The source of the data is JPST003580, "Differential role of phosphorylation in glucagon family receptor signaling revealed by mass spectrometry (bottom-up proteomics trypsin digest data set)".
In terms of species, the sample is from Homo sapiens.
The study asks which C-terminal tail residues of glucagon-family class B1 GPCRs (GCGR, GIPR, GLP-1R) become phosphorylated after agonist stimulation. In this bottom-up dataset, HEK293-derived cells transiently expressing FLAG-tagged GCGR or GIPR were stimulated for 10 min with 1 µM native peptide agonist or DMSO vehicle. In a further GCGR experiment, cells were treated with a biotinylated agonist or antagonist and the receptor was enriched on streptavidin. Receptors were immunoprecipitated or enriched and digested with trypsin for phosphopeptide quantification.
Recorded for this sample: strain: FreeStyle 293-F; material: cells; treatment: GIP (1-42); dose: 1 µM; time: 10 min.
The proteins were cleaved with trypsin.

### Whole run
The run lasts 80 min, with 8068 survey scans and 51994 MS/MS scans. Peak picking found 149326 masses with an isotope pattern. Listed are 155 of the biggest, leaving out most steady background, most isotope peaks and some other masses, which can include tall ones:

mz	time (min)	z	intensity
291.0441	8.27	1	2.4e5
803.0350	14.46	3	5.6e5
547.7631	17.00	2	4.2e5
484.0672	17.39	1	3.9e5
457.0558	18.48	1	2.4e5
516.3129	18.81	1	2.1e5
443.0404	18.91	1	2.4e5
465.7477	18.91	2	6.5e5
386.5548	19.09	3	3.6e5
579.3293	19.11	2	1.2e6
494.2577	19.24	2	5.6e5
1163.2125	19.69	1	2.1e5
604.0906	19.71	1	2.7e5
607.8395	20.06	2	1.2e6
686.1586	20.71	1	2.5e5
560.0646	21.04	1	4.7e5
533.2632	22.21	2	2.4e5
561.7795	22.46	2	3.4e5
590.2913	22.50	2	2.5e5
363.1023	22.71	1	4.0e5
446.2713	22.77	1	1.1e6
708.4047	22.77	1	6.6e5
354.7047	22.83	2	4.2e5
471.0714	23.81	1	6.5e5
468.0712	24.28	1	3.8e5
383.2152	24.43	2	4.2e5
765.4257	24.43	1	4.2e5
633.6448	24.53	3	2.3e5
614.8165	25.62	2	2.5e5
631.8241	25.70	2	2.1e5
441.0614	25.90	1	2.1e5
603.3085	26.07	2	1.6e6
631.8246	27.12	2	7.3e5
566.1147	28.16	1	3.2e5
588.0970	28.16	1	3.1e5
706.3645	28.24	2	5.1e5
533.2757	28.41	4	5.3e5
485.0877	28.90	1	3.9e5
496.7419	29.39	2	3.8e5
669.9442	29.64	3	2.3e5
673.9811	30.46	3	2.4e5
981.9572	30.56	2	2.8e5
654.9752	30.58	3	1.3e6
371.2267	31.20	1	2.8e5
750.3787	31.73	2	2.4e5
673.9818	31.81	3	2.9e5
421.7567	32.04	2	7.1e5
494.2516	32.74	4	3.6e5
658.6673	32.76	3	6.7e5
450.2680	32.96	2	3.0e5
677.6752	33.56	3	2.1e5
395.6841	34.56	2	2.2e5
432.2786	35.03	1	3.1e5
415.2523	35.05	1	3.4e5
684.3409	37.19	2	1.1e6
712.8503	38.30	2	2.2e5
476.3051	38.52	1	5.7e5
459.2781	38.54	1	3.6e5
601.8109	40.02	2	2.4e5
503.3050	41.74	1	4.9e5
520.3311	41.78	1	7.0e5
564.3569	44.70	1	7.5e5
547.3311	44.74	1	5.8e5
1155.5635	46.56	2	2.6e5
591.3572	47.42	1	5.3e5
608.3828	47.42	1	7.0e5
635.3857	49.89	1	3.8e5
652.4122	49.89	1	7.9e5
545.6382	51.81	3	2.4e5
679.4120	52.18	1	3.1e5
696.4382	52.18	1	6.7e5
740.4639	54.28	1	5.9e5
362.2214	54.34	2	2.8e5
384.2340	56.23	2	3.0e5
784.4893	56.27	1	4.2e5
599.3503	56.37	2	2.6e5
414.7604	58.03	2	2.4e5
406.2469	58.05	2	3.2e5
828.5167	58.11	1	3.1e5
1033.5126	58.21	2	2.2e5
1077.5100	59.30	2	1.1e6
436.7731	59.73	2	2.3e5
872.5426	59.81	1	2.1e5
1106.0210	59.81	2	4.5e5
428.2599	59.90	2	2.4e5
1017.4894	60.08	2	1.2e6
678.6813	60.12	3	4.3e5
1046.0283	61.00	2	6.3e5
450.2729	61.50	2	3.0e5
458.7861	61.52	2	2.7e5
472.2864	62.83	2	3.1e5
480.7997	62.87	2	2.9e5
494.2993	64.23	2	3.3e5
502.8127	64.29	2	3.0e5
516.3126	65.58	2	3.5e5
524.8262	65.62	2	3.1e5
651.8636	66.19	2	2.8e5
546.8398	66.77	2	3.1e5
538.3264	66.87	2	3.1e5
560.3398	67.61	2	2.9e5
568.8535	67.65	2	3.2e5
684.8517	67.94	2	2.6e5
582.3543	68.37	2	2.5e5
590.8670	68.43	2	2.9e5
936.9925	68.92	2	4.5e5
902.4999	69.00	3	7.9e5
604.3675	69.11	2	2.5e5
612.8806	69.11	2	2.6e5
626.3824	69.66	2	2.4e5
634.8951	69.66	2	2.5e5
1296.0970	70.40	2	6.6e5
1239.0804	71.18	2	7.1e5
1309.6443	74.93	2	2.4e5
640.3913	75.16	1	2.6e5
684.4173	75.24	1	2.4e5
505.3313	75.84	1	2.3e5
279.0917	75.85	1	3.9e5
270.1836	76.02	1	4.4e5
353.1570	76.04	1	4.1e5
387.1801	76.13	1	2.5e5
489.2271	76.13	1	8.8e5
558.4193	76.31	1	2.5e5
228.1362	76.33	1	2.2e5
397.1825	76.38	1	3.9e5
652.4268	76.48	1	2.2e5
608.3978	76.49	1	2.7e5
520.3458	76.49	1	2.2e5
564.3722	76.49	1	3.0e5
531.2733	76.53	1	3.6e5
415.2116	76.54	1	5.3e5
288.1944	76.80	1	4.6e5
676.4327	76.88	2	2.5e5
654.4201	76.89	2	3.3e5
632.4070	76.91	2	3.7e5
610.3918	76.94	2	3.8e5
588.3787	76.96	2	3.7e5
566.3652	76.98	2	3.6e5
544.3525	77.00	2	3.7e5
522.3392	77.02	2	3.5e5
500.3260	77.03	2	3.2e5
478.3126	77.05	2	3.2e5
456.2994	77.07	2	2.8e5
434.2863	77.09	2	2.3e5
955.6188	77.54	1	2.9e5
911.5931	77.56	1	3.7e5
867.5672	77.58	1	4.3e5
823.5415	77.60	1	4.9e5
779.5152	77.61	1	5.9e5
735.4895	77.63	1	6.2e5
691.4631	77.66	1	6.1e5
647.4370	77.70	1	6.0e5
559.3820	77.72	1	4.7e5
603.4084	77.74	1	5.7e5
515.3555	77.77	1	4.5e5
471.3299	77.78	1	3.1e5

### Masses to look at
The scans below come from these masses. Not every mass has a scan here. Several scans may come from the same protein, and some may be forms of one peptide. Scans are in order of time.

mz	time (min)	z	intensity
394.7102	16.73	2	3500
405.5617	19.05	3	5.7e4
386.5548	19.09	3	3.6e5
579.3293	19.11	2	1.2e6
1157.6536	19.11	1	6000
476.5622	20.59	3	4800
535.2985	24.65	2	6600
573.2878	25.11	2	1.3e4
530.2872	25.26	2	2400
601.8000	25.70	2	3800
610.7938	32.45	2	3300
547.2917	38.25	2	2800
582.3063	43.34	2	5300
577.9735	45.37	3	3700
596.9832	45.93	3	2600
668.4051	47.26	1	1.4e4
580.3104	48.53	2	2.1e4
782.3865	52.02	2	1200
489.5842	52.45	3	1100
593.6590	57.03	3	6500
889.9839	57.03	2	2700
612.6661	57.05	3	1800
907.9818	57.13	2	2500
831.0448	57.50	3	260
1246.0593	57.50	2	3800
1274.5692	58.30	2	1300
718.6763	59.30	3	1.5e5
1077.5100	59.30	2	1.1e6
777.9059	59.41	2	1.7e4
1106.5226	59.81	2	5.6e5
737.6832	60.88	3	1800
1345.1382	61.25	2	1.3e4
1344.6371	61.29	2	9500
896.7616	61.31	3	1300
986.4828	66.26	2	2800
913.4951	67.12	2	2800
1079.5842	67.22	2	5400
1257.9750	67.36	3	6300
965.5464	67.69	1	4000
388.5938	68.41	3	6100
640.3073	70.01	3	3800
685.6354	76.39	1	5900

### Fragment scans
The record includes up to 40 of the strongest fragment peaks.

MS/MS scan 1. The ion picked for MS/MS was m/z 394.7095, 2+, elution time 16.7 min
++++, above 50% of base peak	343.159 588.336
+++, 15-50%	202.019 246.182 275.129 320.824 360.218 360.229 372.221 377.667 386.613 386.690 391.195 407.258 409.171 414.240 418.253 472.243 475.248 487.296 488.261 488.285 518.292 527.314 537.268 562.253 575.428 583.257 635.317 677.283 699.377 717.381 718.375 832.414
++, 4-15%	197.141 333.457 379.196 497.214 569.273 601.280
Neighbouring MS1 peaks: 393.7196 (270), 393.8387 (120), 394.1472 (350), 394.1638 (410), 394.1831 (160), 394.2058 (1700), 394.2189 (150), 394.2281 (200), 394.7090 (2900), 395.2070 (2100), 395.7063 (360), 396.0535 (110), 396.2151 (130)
Peak assignments: 246.182 = y2; 360.229 = y3; 475.248 = y4; 588.336 = y5; 717.381 = y6
Putative peptide: AEIDNVK
How sure: high
Protein: Keratin, type II cytoskeletal 5 (KRT5, P13647) (or a close relative), a common contaminant

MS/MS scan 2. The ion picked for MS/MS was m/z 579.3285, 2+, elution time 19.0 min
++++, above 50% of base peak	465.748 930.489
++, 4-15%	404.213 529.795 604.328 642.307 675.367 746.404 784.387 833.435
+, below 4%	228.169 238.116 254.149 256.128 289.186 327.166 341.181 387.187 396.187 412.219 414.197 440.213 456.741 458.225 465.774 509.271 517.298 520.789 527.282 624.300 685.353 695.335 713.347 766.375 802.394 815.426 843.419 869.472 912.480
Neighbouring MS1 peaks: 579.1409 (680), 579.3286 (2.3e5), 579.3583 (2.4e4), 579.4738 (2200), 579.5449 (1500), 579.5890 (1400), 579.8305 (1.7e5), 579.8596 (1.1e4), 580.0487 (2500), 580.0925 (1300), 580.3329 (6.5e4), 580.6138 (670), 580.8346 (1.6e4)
Peak assignments: 289.186 = y3; 404.213 = y4; 517.298 = y5; 604.328 = y6; 675.367 = y7; 746.404 = y8; 833.435 = y9; 930.489 = y10; 465.748 = y10^2+; 529.795 = y11^2+; 228.169 = b2; 869.472 = b9; 387.187 = y4-NH3; 815.426 = y9-H2O; 912.480 = y10-H2O; 456.741 = y10-H2O^2+; 520.789 = y11-H2O^2+; 256.128 = int. PSA; 327.166 = int. PSAA; 414.197 = int. PSAAS; 527.282 = int. PSAASI
Putative peptide: VKPSAASIDAAK
How sure: high
Protein: Streptavidin (P22629, Streptomyces avidinii), a common contaminant

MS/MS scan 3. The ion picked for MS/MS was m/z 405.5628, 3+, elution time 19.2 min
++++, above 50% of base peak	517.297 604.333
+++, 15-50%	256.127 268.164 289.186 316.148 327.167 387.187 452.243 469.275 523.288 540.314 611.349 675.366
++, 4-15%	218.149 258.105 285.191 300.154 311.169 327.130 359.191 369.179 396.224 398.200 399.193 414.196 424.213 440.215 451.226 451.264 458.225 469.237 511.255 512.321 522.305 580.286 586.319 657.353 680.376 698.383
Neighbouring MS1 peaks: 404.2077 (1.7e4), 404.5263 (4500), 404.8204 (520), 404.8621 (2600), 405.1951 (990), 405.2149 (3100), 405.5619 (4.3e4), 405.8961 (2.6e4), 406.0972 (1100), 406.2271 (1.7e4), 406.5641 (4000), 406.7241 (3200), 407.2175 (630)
Relative to scan 2, the neutral mass is about 57.02 Da heavier. Recurring here: scan 2's y3, y5, y6 and y7. Shifted by that mass: scan 2's b2 to 285.191.
Peak assignments: 218.149 = y2; 289.186 = y3; 517.297 = y5; 604.333 = y6; 675.366 = y7; 285.191 = b2; 469.275 = b4; 540.314 = b5; 611.349 = b6; 698.383 = b7; 387.187 = y4-NH3; 586.319 = y6-H2O; 657.353 = y7-H2O; 268.164 = b2-NH3; 451.264 = b4-H2O; 522.305 = b5-H2O; 523.288 = b5-NH3; 680.376 = b7-H2O; 512.321 = a5; 256.127 = int. PSA; 300.154 = int. IDA; 316.148 = int. SID; 327.167 = int. PSAA; 414.196 = int. PSAAS
Putative peptide: [Carbamidomethyl]-VKPSAASIDAAK
How sure: medium
Protein: Streptavidin (P22629, Streptomyces avidinii), a common contaminant, if the peptide is right

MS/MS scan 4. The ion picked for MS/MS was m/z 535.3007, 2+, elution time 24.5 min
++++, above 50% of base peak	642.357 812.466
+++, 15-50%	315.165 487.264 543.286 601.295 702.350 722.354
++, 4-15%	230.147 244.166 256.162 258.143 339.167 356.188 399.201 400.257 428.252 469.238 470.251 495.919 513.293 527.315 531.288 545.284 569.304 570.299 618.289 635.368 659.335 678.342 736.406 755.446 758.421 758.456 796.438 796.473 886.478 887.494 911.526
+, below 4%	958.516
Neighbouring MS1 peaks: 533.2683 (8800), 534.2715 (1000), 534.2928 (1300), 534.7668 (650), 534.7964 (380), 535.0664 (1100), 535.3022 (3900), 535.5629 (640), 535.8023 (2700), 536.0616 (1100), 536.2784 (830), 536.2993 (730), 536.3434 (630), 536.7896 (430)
Peak assignments: 244.166 = y2; 543.286 = y5; 642.357 = y6; 755.446 = y7; 812.466 = y8; 911.526 = y9; 258.143 = b2; 315.165 = b3; 428.252 = b4; 527.315 = b5; 469.238 = y4-NH3; 230.147 = a2; 400.257 = a4; 399.201 = int. VGNQ
Putative peptide: [Carbamidomethyl]-TVGIVGNQPK
How sure: fairly high
Protein: Propionyl-CoA carboxylase beta chain, mitochondrial (PCCB, P05166)

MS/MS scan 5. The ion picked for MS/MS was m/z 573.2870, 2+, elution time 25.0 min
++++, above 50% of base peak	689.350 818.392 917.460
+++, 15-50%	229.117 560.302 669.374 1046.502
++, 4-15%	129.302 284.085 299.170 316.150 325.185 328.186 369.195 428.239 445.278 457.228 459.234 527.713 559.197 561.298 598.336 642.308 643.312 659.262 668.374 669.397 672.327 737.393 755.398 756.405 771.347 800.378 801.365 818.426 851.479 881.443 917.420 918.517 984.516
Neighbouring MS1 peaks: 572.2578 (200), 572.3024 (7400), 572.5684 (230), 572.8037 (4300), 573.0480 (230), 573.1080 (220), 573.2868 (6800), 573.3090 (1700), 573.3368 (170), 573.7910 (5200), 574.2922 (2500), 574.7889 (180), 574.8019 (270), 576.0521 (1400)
Peak assignments: 445.278 = y4; 560.302 = y5; 689.350 = y6; 818.392 = y7; 917.460 = y8; 459.234 = y8^2+; 1046.502 = y9; 229.117 = b2; 328.186 = b3; 457.228 = b4; 672.327 = y6-NH3; 800.378 = y7-H2O; 801.365 = y7-NH3; 299.170 = int. GQL
Putative peptide: VEVEEDGQLK
How sure: high
Protein: DnaJ homolog subfamily B member 6 (DNAJB6, O75190) (or a close relative)

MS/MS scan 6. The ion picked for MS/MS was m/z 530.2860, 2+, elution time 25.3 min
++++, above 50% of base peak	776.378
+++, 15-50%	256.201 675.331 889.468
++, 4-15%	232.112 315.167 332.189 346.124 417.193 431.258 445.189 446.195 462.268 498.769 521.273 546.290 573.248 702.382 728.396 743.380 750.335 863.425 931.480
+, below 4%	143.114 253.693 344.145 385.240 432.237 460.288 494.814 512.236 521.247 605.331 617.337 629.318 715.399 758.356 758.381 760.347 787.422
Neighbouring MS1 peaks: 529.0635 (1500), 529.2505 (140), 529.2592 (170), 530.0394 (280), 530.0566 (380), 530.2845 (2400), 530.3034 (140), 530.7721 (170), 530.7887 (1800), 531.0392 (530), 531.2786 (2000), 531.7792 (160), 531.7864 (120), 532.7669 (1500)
Peak assignments: 332.189 = y3; 431.258 = y4; 546.290 = y5; 675.331 = y6; 776.378 = y7; 889.468 = y8; 385.240 = b3; 629.318 = b5; 728.396 = b6; 315.167 = y3-NH3; 758.356 = y7-H2O; 256.201 = a2; 521.273 = precursor-H2O^2+; 344.145 = int. EDV; 346.124 = int. TED
Putative peptide: [Carbamidomethyl]-LITEDVQGK
How sure: fairly high
Protein: Small ribosomal subunit protein eS1 (RPS3A, P61247)

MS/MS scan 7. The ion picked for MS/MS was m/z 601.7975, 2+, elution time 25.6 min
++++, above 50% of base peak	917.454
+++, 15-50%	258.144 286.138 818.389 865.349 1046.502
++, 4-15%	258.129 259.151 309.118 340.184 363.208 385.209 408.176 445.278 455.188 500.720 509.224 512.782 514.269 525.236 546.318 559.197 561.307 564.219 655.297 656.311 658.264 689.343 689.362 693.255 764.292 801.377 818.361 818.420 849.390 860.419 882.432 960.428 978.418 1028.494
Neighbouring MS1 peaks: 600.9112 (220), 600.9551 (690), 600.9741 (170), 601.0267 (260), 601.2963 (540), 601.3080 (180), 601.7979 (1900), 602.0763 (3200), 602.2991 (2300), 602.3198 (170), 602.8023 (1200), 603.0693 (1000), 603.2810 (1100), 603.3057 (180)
Compared with scan 5, this peptide measures about 57.02 Da heavier. Recurring here: scan 5's y4, y6, y7, y8 and y9. Shifted by that mass: that scan's b2 to 286.138, b3 to 385.209.
Peak assignments: 445.278 = y4; 689.343 = y6; 818.389 = y7; 917.454 = y8; 1046.502 = y9; 286.138 = b2; 385.209 = b3; 1028.494 = y9-H2O; 258.144 = a2
Putative peptide: [Carbamidomethyl]-VEVEEDGQLK
How sure: medium
Protein: DnaJ homolog subfamily B member 6 (DNAJB6, O75190) (or a close relative), if the peptide is right

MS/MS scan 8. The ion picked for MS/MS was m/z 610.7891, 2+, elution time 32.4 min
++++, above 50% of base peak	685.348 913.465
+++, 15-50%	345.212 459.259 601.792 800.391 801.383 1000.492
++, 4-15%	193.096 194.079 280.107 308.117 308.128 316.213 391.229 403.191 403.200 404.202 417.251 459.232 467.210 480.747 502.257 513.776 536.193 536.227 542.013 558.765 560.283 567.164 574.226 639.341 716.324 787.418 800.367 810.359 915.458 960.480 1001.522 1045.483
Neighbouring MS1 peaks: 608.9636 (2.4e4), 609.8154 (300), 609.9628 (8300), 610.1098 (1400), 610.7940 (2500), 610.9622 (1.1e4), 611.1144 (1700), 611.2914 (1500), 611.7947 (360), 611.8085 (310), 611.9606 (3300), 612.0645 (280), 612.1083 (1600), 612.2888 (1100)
Peak assignments: 345.212 = y3; 459.259 = y4; 685.348 = y6; 800.367 = y7; 913.465 = y8; 1000.492 = y9; 308.128 = b2; 536.227 = b4; 403.200 = b3-H2O; 193.096 = a1; 601.792 = precursor-H2O^2+
Putative peptide: [Carbamidomethyl]-YSLDPENPTK
How sure: fairly high
Protein: Large ribosomal subunit protein uL22 (RPL17, P18621)

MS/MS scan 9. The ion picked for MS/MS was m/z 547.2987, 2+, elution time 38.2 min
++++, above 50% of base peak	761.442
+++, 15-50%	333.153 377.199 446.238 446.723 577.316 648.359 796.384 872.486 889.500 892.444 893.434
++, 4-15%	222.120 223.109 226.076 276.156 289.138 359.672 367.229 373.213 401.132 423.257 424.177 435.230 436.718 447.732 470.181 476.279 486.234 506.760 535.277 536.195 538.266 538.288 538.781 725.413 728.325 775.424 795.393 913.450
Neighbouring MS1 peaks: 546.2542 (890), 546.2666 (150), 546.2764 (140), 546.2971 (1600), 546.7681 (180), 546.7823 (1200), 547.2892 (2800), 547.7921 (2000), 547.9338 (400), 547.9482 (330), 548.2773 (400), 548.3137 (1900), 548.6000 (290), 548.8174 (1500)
Peak assignments: 276.156 = y2; 377.199 = y3; 476.279 = y4; 577.316 = y5; 648.359 = y6; 761.442 = y7; 889.500 = y8; 333.153 = b2; 446.238 = b3; 872.486 = y8-NH3; 538.288 = precursor-H2O^2+; 538.781 = precursor-NH3^2+
Putative peptide: [Carbamidomethyl]-FQIATVTEK
How sure: fairly high
Protein: Proteasome subunit beta type-4 (PSMB4, P28070)

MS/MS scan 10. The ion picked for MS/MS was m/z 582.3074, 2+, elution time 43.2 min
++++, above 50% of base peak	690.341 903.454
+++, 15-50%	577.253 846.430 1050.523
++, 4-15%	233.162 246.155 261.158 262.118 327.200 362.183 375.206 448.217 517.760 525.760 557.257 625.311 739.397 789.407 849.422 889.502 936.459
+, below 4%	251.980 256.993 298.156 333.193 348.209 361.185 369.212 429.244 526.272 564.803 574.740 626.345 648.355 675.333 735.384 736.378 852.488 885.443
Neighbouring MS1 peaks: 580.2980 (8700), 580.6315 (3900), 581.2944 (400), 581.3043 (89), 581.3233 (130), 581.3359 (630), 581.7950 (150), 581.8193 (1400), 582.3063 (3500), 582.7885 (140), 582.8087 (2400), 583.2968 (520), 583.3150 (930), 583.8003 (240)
Peak assignments: 246.155 = y2; 361.185 = y3; 448.217 = y4; 577.253 = y5; 690.341 = y6; 789.407 = y7; 846.430 = y8; 903.454 = y9; 1050.523 = y10; 525.760 = y10^2+; 261.158 = b2; 375.206 = b4; 885.443 = y9-H2O; 233.162 = a2; 262.118 = int. FGG; 327.200 = int. GGVL
Putative peptide: IFGGVLESDAR
How sure: high
Protein: HCLS1-associated protein X-1 (HAX1, O00165)

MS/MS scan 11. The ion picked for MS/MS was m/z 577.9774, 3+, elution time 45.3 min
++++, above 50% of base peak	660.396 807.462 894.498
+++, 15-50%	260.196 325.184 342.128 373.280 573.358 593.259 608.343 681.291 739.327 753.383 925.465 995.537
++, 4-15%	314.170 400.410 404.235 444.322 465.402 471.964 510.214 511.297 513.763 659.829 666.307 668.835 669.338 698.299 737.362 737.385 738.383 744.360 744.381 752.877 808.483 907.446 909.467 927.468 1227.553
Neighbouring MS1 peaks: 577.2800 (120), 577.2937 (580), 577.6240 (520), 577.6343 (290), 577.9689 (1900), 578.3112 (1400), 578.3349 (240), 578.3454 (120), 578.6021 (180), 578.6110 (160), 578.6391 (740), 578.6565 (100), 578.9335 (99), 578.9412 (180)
Peak assignments: 260.196 = y2; 373.280 = y3; 444.322 = y4; 573.358 = y5; 660.396 = y6; 807.462 = y7; 404.235 = y7^2+; 894.498 = y8; 995.537 = y9; 668.835 = y12^2+; 752.877 = y14^2+; 608.343 = b6; 737.385 = b7; 925.465 = b9; 659.829 = y12-H2O^2+; 744.360 = y14-NH3^2+; 907.446 = b9-H2O; 314.170 = int. EAL; 342.128 = int. PDE; 669.338 = y12^2+ isotope; 753.383 = y14^2+ isotope
Putative peptide: VKPAPDETSFSEALLK
How sure: high
Protein: Interleukin enhancer-binding factor 2 (ILF2, Q12905)

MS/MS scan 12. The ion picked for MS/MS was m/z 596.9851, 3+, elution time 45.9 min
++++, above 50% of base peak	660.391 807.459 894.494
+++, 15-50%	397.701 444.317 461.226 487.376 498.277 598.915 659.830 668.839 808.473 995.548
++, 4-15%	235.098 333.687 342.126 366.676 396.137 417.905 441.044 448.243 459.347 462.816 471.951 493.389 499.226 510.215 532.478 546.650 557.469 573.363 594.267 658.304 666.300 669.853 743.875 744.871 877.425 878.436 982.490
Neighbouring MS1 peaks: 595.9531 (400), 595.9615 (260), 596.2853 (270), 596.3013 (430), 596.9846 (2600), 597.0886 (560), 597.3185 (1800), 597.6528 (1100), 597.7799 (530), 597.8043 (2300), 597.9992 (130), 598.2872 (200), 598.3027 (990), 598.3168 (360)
Peak assignments: 444.317 = y4; 573.363 = y5; 660.391 = y6; 807.459 = y7; 894.494 = y8; 995.548 = y9; 498.277 = y9^2+; 668.839 = y12^2+; 397.701 = b7^2+; 982.490 = b9; 659.830 = y12-H2O^2+; 743.875 = y14-H2O^2+; 877.425 = b8-H2O; 878.436 = b8-NH3
Putative peptide: [Carbamidomethyl]-VKPAPDETSFSEALLK
How sure: very low
Protein: Interleukin enhancer-binding factor 2 (ILF2, Q12905), if the peptide is right

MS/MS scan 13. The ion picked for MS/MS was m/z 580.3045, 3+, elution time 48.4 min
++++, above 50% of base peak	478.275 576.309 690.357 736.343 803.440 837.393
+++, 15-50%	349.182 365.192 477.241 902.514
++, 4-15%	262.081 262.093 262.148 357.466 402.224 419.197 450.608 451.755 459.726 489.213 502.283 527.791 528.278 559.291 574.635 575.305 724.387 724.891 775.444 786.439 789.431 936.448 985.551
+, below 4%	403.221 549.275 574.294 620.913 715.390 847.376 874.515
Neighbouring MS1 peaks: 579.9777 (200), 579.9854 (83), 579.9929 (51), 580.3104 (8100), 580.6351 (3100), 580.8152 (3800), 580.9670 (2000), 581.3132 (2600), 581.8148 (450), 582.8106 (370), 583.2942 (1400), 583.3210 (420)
Peak assignments: 262.148 = y2; 349.182 = y3; 477.241 = y4; 576.309 = y5; 736.343 = y6; 837.393 = y7; 419.197 = y7^2+; 936.448 = y8; 365.192 = b3; 478.275 = b4; 690.357 = b6; 803.440 = b7; 402.224 = b7^2+; 902.514 = b8; 451.755 = b8^2+; 502.283 = b9^2+; 559.291 = y5-NH3; 459.726 = y8-H2O^2+; 985.551 = b9-H2O; 775.444 = a7; 874.515 = a8; 574.294 = precursor-H2O^3+; 489.213 = int. TC[Carbamidomethyl]VQ
Putative peptide: NHLLPDIVTC[Carbamidomethyl]VQSSR
How sure: high
Protein: Cancer-related nucleoside-triphosphatase (NTPCR, Q9BSD7)

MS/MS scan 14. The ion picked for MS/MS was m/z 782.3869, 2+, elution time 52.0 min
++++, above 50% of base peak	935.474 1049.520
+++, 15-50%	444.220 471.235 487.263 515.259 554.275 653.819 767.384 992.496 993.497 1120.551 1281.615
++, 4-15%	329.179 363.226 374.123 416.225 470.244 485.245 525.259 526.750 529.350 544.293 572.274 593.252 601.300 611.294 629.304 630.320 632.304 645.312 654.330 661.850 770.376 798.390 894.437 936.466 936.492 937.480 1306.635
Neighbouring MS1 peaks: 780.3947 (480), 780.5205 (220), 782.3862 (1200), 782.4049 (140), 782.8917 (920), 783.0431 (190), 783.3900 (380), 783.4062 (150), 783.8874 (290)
Peak assignments: 485.245 = y3; 767.384 = y6; 935.474 = y8; 992.496 = y9; 1049.520 = y10; 525.259 = y10^2+; 1120.551 = y11; 1306.635 = y12; 653.819 = y12^2+; 444.220 = b4; 515.259 = b5; 572.274 = b6; 629.304 = b7; 894.437 = b10; 645.312 = y12-NH3^2+; 554.275 = b6-H2O; 611.294 = b7-H2O; 487.263 = a5; 993.497 = y9 isotope
Putative peptide: SGLWAGGPAPGQFYR
How sure: high
Protein: Proteasome subunit beta type-4 (PSMB4, P28070)

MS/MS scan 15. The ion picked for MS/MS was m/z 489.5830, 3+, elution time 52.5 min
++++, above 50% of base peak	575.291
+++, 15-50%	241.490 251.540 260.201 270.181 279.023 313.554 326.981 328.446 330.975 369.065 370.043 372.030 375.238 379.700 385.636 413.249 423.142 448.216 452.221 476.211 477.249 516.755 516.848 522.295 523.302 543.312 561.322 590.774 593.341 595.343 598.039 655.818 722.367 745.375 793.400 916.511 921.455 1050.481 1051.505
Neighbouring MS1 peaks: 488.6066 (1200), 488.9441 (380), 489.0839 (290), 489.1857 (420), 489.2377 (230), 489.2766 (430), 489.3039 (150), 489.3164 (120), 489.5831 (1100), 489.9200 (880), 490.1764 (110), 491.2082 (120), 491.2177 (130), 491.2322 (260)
Peak assignments: 575.291 = y5; 722.367 = y6; 793.400 = y7; 921.455 = y8; 1050.481 = y9; 655.818 = y11^2+; 270.181 = b2; 745.375 = b6; 452.221 = y8-H2O^2+; 516.755 = y9-H2O^2+; 590.774 = y10-NH3^2+; 476.211 = int. FEQA
Putative peptide: [Carbamidomethyl]-VLFEQAFSFHGK
How sure: fairly high
Protein: REST corepressor 1 (RCOR1, Q9UKL0) (or a close relative)

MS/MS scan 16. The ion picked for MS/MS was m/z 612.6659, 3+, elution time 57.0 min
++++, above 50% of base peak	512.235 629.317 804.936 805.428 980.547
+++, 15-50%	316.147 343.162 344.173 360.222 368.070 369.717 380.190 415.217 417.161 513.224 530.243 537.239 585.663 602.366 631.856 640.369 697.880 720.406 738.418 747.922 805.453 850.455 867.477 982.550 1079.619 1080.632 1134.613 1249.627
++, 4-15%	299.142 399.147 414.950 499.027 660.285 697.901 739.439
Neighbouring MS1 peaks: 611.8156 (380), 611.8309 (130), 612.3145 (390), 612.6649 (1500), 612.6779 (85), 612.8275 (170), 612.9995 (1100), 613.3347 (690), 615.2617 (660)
Peak assignments: 360.222 = y3; 738.418 = y6; 369.717 = y6^2+; 867.477 = y7; 980.547 = y8; 1079.619 = y9; 640.369 = y11^2+; 697.880 = y12^2+; 804.936 = y14^2+; 343.162 = b3; 850.455 = y7-NH3; 631.856 = y11-NH3^2+; 316.147 = int. DSL; 380.190 = int. IEH; 415.217 = int. VDSL; 417.161 = int. DVDS; 1080.632 = y9 isotope
Putative peptide: [Carbamidomethyl]-GLDVDSLVIEHIQVNK
How sure: medium
Protein: Large ribosomal subunit protein uL22 (RPL17, P18621), if the peptide is right

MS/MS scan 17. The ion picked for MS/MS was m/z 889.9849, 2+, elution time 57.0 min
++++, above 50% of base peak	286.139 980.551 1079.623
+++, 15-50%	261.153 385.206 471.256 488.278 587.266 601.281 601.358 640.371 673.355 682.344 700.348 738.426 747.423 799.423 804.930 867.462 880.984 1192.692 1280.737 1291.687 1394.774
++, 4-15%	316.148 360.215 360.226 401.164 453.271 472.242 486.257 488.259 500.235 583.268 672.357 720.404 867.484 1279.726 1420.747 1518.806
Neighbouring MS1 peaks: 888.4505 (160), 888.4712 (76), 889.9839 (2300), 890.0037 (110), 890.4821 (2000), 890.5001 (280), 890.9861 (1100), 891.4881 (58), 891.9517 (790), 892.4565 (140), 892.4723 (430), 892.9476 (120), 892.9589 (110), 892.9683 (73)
Peak assignments: 261.153 = y2; 360.226 = y3; 488.278 = y4; 601.358 = y5; 738.426 = y6; 867.462 = y7; 980.551 = y8; 1079.623 = y9; 1192.692 = y10; 1279.726 = y11; 640.371 = y11^2+; 1394.774 = y12; 747.423 = y13^2+; 804.930 = y14^2+; 286.139 = b3; 385.206 = b4; 500.235 = b5; 587.266 = b6; 700.348 = b7; 799.423 = b8; 1291.687 = b12; 1518.806 = b14; 471.256 = y4-NH3; 682.344 = b7-H2O; 472.242 = a5; 672.357 = a7; 880.984 = precursor-H2O^2+; 316.148 = int. DSL; 1280.737 = y11 isotope
Putative peptide: GLDVDSLVIEHIQVNK
How sure: high
Protein: Large ribosomal subunit protein uL22 (RPL17, P18621)

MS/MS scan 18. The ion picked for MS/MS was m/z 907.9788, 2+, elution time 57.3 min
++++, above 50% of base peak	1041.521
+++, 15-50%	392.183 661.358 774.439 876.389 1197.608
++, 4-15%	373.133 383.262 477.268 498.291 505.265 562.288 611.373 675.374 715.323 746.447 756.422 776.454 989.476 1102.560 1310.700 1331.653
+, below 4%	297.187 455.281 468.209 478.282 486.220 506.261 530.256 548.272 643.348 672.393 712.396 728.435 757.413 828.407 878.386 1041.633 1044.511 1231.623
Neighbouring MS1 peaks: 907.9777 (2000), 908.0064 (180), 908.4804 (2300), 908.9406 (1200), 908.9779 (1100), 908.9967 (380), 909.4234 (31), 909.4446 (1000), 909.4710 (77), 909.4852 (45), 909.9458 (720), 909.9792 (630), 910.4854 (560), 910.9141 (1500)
Peak assignments: 1041.521 = y10; 1197.608 = y12; 1310.700 = y13; 712.396 = y14^2+; 392.183 = b3; 505.265 = b4; 675.374 = b6; 774.439 = b7; 562.288 = y11-NH3^2+; 756.422 = b7-H2O; 477.268 = a4; 746.447 = a7; 373.133 = int. ENE; 486.220 = int. ENEL
Putative peptide: LYDILGVPPGASENELK
How sure: fairly high
Protein: DnaJ homolog subfamily A member 2 (DNAJA2, O60884)

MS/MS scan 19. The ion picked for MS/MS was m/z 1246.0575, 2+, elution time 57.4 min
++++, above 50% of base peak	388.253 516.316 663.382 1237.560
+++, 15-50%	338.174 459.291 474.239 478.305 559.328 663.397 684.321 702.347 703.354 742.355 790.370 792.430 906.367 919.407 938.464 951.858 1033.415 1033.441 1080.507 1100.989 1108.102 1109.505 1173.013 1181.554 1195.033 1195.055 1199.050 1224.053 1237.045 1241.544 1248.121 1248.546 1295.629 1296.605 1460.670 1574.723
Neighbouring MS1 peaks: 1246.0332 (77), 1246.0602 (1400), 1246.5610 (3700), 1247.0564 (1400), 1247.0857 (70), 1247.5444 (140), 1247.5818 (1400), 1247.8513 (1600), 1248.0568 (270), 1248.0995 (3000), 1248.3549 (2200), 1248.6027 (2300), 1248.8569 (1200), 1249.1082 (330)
Peak assignments: 388.253 = y3; 459.291 = y4; 516.316 = y5; 663.382 = y6; 1080.507 = y10; 1181.554 = y11; 1109.505 = y20^2+; 474.239 = b4; 702.347 = b6; 1033.441 = b9; 1100.989 = y20-NH3^2+; 1237.045 = precursor-H2O^2+; 1237.560 = precursor-NH3^2+
Putative peptide: LC[Carbamidomethyl]SLLDSEDYNTC[Carbamidomethyl]EGAFGALQK
How sure: high
Protein: Transportin-1 (TNPO1, Q92973)

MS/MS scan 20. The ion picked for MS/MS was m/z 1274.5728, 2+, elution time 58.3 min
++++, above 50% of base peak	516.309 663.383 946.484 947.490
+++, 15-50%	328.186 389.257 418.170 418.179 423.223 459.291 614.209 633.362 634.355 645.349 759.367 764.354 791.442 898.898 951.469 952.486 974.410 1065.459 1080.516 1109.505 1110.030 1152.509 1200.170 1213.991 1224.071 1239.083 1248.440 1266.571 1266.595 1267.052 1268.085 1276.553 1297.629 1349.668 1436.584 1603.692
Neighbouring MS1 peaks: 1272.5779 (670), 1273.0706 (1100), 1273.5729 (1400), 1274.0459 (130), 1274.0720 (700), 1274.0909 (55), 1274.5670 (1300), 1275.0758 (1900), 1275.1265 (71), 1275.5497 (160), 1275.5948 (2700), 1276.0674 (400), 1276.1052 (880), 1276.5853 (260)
Peak assignments: 459.291 = y4; 516.309 = y5; 663.383 = y6; 791.442 = y8; 1080.516 = y10; 1109.505 = y20^2+; 418.179 = b3; 759.367 = b6
Putative peptide: [Carbamidomethyl]-LC[Carbamidomethyl]SLLDSEDYNTC[Carbamidomethyl]EGAFGALQK
How sure: very low
Protein: Transportin-1 (TNPO1, Q92973), if the peptide is right

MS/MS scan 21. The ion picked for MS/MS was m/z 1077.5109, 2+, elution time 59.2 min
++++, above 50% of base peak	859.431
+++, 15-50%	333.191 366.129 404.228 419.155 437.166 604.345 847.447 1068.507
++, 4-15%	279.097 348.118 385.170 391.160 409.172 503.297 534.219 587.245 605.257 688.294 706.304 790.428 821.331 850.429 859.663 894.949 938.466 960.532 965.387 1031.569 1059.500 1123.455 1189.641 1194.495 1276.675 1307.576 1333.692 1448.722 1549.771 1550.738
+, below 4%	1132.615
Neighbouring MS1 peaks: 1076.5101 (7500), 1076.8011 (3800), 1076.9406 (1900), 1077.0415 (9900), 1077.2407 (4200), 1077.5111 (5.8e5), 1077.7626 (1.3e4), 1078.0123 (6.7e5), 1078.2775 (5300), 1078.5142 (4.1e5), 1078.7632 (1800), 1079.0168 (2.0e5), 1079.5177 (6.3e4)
Peak assignments: 333.191 = y2; 404.228 = y3; 503.297 = y4; 604.345 = y5; 790.428 = y6; 847.447 = y7; 960.532 = y8; 1031.569 = y9; 1132.615 = y10; 1189.641 = y11; 1276.675 = y12; 1333.692 = y13; 1448.722 = y14; 1549.771 = y15; 859.431 = y17^2+; 894.949 = y18^2+; 938.466 = y19^2+; 279.097 = b2; 366.129 = b3; 437.166 = b4; 534.219 = b5; 605.257 = b6; 706.304 = b7; 821.331 = b8; 965.387 = b10; 1123.455 = b12; 1194.495 = b13; 1307.576 = b14; 850.429 = y17-H2O^2+; 348.118 = b3-H2O; 419.155 = b4-H2O; 587.245 = b6-H2O; 688.294 = b7-H2O; 409.172 = a4; 1068.507 = precursor-H2O^2+; 385.170 = int. PATD
Putative peptide: YDSAPATDGSGTALGWTVAWK
How sure: high
Protein: Streptavidin (P22629, Streptomyces avidinii), a common contaminant

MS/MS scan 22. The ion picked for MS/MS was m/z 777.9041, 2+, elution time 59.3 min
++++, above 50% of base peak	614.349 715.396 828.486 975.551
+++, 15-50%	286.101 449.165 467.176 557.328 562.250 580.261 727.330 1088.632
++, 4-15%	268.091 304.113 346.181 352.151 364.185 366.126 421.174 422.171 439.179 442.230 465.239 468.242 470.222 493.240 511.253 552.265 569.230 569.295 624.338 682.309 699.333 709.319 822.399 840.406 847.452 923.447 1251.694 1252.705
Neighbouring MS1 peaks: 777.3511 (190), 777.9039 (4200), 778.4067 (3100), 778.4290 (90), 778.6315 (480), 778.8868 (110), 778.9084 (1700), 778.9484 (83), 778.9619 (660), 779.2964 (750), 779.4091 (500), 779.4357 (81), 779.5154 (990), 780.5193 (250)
Peak assignments: 557.328 = y5; 614.349 = y6; 715.396 = y7; 828.486 = y8; 975.551 = y9; 1088.632 = y10; 1251.694 = y11; 304.113 = b3; 467.176 = b4; 580.261 = b5; 727.330 = b6; 840.406 = b7; 286.101 = b3-H2O; 449.165 = b4-H2O; 562.250 = b5-H2O; 709.319 = b6-H2O; 822.399 = b7-H2O; 923.447 = b8-H2O; 439.179 = a4; 552.265 = a5; 699.333 = a6; 352.151 = int. TSY; 364.185 = int. SYL; 511.253 = int. SYLF; 1252.705 = y11 isotope
Putative peptide: DTSYLFITGPDVVK
How sure: high
Protein: Propionyl-CoA carboxylase beta chain, mitochondrial (PCCB, P05166)

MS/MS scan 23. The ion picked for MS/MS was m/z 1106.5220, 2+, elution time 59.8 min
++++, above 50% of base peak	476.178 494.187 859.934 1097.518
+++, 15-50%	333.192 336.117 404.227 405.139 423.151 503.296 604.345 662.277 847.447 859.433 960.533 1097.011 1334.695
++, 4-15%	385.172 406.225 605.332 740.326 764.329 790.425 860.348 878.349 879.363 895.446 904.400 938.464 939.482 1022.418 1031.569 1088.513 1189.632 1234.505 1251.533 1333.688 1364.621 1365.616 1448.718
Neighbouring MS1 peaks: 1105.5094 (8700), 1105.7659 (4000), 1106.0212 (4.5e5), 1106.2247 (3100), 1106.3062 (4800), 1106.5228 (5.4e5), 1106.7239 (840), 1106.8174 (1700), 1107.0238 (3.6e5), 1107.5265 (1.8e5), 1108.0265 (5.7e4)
Peak assignments: none
Putative peptide: no reliable match

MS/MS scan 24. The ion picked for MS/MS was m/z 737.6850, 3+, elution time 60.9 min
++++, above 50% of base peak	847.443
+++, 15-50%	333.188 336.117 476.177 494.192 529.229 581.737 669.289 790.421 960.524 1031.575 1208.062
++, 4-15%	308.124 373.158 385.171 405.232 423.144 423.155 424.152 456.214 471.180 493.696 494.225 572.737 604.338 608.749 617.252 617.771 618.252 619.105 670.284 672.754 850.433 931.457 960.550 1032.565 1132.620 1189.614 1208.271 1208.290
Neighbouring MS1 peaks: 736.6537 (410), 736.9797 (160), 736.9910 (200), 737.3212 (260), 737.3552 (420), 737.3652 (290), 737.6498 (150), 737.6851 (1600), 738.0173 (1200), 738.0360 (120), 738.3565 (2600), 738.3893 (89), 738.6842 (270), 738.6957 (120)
Compared with scan 21, the neutral mass is about 57.03 Da heavier. Shared peaks include scan 21's y2, y5, y6, y7, y8, y9, y10 and y11. Shifted by that mass: scan 21's b2 to 336.117, b3 to 423.155, b4 to 494.192.
Peak assignments: 333.188 = y2; 604.338 = y5; 790.421 = y6; 847.443 = y7; 960.524 = y8; 1031.575 = y9; 1132.620 = y10; 1189.614 = y11; 336.117 = b2; 423.155 = b3; 494.192 = b4; 850.433 = y17-H2O^2+; 476.177 = b4-H2O; 308.124 = a2; 385.171 = int. PATD
Putative peptide: [Carbamidomethyl]-YDSAPATDGSGTALGWTVAWK
How sure: medium
Protein: Streptavidin (P22629, Streptomyces avidinii), a common contaminant, if the peptide is right

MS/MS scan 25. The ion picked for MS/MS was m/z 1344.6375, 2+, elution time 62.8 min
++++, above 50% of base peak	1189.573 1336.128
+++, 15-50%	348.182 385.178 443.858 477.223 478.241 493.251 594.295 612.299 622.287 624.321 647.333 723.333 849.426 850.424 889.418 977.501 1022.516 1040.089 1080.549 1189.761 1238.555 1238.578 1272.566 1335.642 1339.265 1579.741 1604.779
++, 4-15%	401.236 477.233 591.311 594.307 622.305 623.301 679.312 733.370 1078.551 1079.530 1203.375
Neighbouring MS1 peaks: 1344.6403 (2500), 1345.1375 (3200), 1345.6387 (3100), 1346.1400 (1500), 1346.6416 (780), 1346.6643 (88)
Peak assignments: 348.182 = y3; 477.233 = y4; 647.333 = y6; 849.426 = y8; 977.501 = y9; 1078.551 = y10; 1579.741 = y15; 1189.573 = y22^2+; 622.287 = b5; 723.333 = b6; 1238.578 = b10; 594.295 = a5; 1335.642 = precursor-H2O^2+; 1336.128 = precursor-NH3^2+
Putative peptide: YFPDVTVTWEVDGTTQTTGIENSK
How sure: fairly high

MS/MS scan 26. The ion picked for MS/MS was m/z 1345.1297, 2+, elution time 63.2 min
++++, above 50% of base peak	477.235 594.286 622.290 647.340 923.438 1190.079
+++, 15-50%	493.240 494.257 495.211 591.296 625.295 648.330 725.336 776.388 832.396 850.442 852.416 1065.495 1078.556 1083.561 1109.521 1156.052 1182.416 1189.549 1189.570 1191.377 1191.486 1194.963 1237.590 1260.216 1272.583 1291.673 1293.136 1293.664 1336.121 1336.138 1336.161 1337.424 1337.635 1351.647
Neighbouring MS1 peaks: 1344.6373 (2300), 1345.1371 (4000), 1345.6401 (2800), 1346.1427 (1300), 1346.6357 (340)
Peak assignments: none
Putative peptide: none found

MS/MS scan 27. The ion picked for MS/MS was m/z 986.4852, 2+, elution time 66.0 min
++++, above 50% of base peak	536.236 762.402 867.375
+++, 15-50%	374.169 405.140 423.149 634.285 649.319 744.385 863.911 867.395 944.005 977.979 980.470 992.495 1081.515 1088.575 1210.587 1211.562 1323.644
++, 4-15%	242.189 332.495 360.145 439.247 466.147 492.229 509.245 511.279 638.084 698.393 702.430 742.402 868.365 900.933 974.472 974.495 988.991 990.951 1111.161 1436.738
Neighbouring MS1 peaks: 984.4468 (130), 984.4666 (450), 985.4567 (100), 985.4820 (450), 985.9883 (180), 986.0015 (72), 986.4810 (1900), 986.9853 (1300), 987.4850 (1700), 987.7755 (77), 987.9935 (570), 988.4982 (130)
Peak assignments: 980.470 = y8; 1081.515 = y9; 1323.644 = y11; 1436.738 = y12; 423.149 = b3; 536.236 = b4; 649.319 = b5; 762.402 = b6; 992.495 = b8; 405.140 = b3-H2O; 744.385 = b6-H2O
Putative peptide: [Carbamidomethyl]-DSYLILETLPTEYDSR
How sure: very low
Protein: 26S proteasome regulatory subunit 6A (PSMC3, P17980), if the peptide is right

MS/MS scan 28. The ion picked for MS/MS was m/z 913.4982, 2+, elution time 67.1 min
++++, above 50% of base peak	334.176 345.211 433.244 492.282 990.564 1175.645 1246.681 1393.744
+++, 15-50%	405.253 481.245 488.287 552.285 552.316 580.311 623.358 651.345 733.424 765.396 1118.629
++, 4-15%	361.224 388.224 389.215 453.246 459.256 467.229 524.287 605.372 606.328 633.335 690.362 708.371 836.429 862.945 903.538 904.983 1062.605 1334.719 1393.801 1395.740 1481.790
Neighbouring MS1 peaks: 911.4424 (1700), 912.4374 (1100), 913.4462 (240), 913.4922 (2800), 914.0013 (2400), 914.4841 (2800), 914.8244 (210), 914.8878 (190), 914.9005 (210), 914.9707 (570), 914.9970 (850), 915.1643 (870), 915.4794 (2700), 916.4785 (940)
Peak assignments: 345.211 = y3; 492.282 = y4; 605.372 = y5; 733.424 = y6; 903.538 = y8; 990.564 = y9; 1118.629 = y11; 1175.645 = y12; 1246.681 = y13; 1393.744 = y14; 334.176 = b3; 433.244 = b4; 580.311 = b5; 651.345 = b6; 708.371 = b7; 765.396 = b8; 836.429 = b9; 1334.719 = b14; 1481.790 = b15; 633.335 = b6-H2O; 690.362 = b7-H2O; 405.253 = a4; 552.316 = a5; 623.358 = a6; 904.983 = precursor-NH3^2+; 389.215 = int. QIF
Putative peptide: YGLVFAGGASGLQIFPTK
How sure: high
Protein: Nuclear pore complex protein Nup214 (NUP214, P35658)

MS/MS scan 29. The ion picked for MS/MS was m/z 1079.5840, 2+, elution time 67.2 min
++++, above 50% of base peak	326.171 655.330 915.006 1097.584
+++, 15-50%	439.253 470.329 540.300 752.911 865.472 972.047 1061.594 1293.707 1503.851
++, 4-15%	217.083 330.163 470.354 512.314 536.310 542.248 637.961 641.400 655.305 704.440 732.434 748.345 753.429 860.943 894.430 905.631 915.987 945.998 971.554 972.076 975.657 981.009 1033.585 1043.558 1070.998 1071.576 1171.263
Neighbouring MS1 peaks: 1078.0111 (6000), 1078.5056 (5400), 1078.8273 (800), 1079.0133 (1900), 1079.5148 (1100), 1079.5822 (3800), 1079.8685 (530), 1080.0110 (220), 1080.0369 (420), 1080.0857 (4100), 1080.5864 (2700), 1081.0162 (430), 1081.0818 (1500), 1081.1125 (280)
Peak assignments: 470.329 = y4; 641.400 = y6; 1097.584 = y10; 1293.707 = y12; 1503.851 = y14; 915.006 = y17^2+; 971.554 = y18^2+; 217.083 = b2; 330.163 = b3; 540.300 = b5; 655.330 = b6; 865.472 = b8; 1061.594 = b10; 753.429 = y7-NH3; 1043.558 = b10-H2O; 326.171 = int. PLD; 439.253 = int. LPLD; 536.310 = int. PLDPL; 972.047 = y18^2+ isotope
Putative peptide: SELPLDPLPVPTEEGNPLLK
How sure: fairly high
Protein: Neutral amino acid transporter B(0) (SLC1A5, Q15758)

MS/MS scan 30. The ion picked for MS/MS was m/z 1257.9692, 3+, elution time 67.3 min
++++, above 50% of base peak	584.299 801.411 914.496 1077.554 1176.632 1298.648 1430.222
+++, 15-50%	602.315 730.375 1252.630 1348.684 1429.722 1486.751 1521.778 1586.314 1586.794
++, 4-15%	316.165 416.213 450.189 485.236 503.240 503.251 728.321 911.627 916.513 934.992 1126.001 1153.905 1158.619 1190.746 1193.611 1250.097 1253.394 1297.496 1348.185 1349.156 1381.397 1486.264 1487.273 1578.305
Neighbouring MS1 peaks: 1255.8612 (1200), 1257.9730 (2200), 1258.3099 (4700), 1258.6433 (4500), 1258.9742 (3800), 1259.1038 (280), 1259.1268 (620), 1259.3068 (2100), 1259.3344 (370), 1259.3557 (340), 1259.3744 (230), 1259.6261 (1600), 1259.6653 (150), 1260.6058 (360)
Peak assignments: 934.992 = y18^2+; 1250.097 = y24^2+; 1298.648 = y25^2+; 1348.185 = y26^2+; 1429.722 = y27^2+; 1486.264 = y28^2+; 1521.778 = y29^2+; 416.213 = b4; 503.251 = b5; 602.315 = b6; 730.375 = b7; 801.411 = b8; 914.496 = b9; 1077.554 = b10; 1176.632 = b11; 1586.794 = y15-NH3; 485.236 = b5-H2O; 584.299 = b6-H2O; 1158.619 = b11-H2O; 1430.222 = y27^2+ isotope
Putative peptide: [Carbamidomethyl]-GSITSVQAIYVPADDLTDPAPATTFAHLDATTVLSR
How sure: low
Protein: ATP synthase F(1) complex subunit beta, mitochondrial (ATP5F1B, P06576), if the peptide is right

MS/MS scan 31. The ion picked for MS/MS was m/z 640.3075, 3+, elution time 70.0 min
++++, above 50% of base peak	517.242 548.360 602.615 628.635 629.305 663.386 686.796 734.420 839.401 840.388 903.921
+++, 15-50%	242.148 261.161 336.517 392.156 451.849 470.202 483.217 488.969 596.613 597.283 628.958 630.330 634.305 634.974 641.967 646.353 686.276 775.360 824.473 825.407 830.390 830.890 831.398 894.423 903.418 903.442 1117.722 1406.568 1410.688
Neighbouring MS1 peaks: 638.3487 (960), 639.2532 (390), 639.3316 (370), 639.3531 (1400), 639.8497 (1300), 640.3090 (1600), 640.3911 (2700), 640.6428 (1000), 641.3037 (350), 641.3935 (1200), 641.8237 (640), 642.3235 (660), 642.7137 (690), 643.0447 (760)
Peak assignments: 548.360 = y4; 663.386 = y5; 734.420 = y6; 839.401 = y15^2+; 903.418 = y16^2+; 602.615 = y16^3+; 242.148 = b2; 646.353 = y5-NH3; 830.390 = y15-H2O^2+; 830.890 = y15-NH3^2+; 894.423 = y16-H2O^2+; 634.305 = precursor-H2O^3+; 831.398 = y15-NH3^2+ isotope; 903.921 = y16^2+ isotope
Putative peptide: IQEGVESLAGYADIFLR + a calcium ion in place of two protons (+37.947 Da) (site open)
How sure: low
Protein: Propionyl-CoA carboxylase beta chain, mitochondrial (PCCB, P05166), if the peptide is right

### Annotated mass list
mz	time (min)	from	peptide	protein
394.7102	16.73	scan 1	AEIDNVK	KRT5 (or a close relative), a contaminant
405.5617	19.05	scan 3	[Carbamidomethyl]-VKPSAASIDAAK (uncertain)	Streptavidin (P22629) of Streptomyces avidinii, a contaminant, if the peptide is right
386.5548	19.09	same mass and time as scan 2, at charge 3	VKPSAASIDAAK	Streptavidin (P22629) of Streptomyces avidinii, a contaminant
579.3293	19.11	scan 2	VKPSAASIDAAK	Streptavidin (P22629) of Streptomyces avidinii, a contaminant
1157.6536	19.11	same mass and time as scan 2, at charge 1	VKPSAASIDAAK	Streptavidin (P22629) of Streptomyces avidinii, a contaminant
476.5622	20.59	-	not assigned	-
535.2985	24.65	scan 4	[Carbamidomethyl]-TVGIVGNQPK	PCCB
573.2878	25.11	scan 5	VEVEEDGQLK	DNAJB6 (or a close relative)
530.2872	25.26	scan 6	[Carbamidomethyl]-LITEDVQGK	RPS3A
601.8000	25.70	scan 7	[Carbamidomethyl]-VEVEEDGQLK (uncertain)	DNAJB6 (or a close relative), if the peptide is right
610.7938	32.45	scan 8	[Carbamidomethyl]-YSLDPENPTK	RPL17
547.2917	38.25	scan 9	[Carbamidomethyl]-FQIATVTEK	PSMB4
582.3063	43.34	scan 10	IFGGVLESDAR	HAX1
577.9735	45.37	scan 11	VKPAPDETSFSEALLK	ILF2
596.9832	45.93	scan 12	[Carbamidomethyl]-VKPAPDETSFSEALLK (only a guess)	ILF2, if the peptide is right
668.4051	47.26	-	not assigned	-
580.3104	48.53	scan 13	NHLLPDIVTC[Carbamidomethyl]VQSSR	NTPCR
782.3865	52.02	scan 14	SGLWAGGPAPGQFYR	PSMB4
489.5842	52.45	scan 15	[Carbamidomethyl]-VLFEQAFSFHGK	RCOR1 (or a close relative)
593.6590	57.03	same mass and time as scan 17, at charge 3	GLDVDSLVIEHIQVNK	RPL17
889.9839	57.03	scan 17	GLDVDSLVIEHIQVNK	RPL17
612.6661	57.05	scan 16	[Carbamidomethyl]-GLDVDSLVIEHIQVNK (uncertain)	RPL17, if the peptide is right
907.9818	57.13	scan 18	LYDILGVPPGASENELK	DNAJA2
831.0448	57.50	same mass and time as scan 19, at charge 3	LC[Carbamidomethyl]SLLDSEDYNTC[Carbamidomethyl]EGAFGALQK	TNPO1
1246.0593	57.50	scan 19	LC[Carbamidomethyl]SLLDSEDYNTC[Carbamidomethyl]EGAFGALQK	TNPO1
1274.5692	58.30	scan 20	[Carbamidomethyl]-LC[Carbamidomethyl]SLLDSEDYNTC[Carbamidomethyl]EGAFGALQK (only a guess)	TNPO1, if the peptide is right
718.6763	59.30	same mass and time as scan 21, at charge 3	YDSAPATDGSGTALGWTVAWK	Streptavidin (P22629) of Streptomyces avidinii, a contaminant
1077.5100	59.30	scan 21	YDSAPATDGSGTALGWTVAWK	Streptavidin (P22629) of Streptomyces avidinii, a contaminant
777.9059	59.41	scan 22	DTSYLFITGPDVVK	PCCB
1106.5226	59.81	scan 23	not assigned	-
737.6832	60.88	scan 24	[Carbamidomethyl]-YDSAPATDGSGTALGWTVAWK (uncertain)	Streptavidin (P22629) of Streptomyces avidinii, a contaminant, if the peptide is right
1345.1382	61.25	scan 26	not assigned	-
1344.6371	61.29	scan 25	YFPDVTVTWEVDGTTQTTGIENSK	-
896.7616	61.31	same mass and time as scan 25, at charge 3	YFPDVTVTWEVDGTTQTTGIENSK	-
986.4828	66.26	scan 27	[Carbamidomethyl]-DSYLILETLPTEYDSR (only a guess)	PSMC3, if the peptide is right
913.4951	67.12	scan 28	YGLVFAGGASGLQIFPTK	NUP214
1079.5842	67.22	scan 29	SELPLDPLPVPTEEGNPLLK	SLC1A5
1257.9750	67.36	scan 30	[Carbamidomethyl]-GSITSVQAIYVPADDLTDPAPATTFAHLDATTVLSR (only a guess)	ATP5F1B, if the peptide is right
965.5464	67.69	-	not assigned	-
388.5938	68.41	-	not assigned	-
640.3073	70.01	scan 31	IQEGVESLAGYADIFLR plus a calcium ion in place of two protons (+37.947 Da), site not determined (only a guess)	PCCB, if the peptide is right
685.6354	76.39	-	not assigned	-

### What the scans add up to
- Scans 2 and 21: 2 peptides of Streptavidin (P22629, Streptomyces avidinii), a common contaminant. These scans cover residues 84-104 and 157-168 of its 183 residues. Scans 3 and 24 may belong here too.
- Scans 4 and 22: 2 peptides of Propionyl-CoA carboxylase beta chain, mitochondrial (PCCB, P05166). These scans cover residues 219-232 and 351-360 of its 539 residues. Scan 31 may belong here too.
- Scans 8 and 17: 2 peptides of Large ribosomal subunit protein uL22 (RPL17, P18621). These scans cover residues 4-13 and 106-121 of its 184 residues. Scan 16 may belong here too.
- Scans 9 and 14: 2 peptides of Proteasome subunit beta type-4 (PSMB4, P28070). These scans cover residues 9-23 and 232-240 of its 264 residues.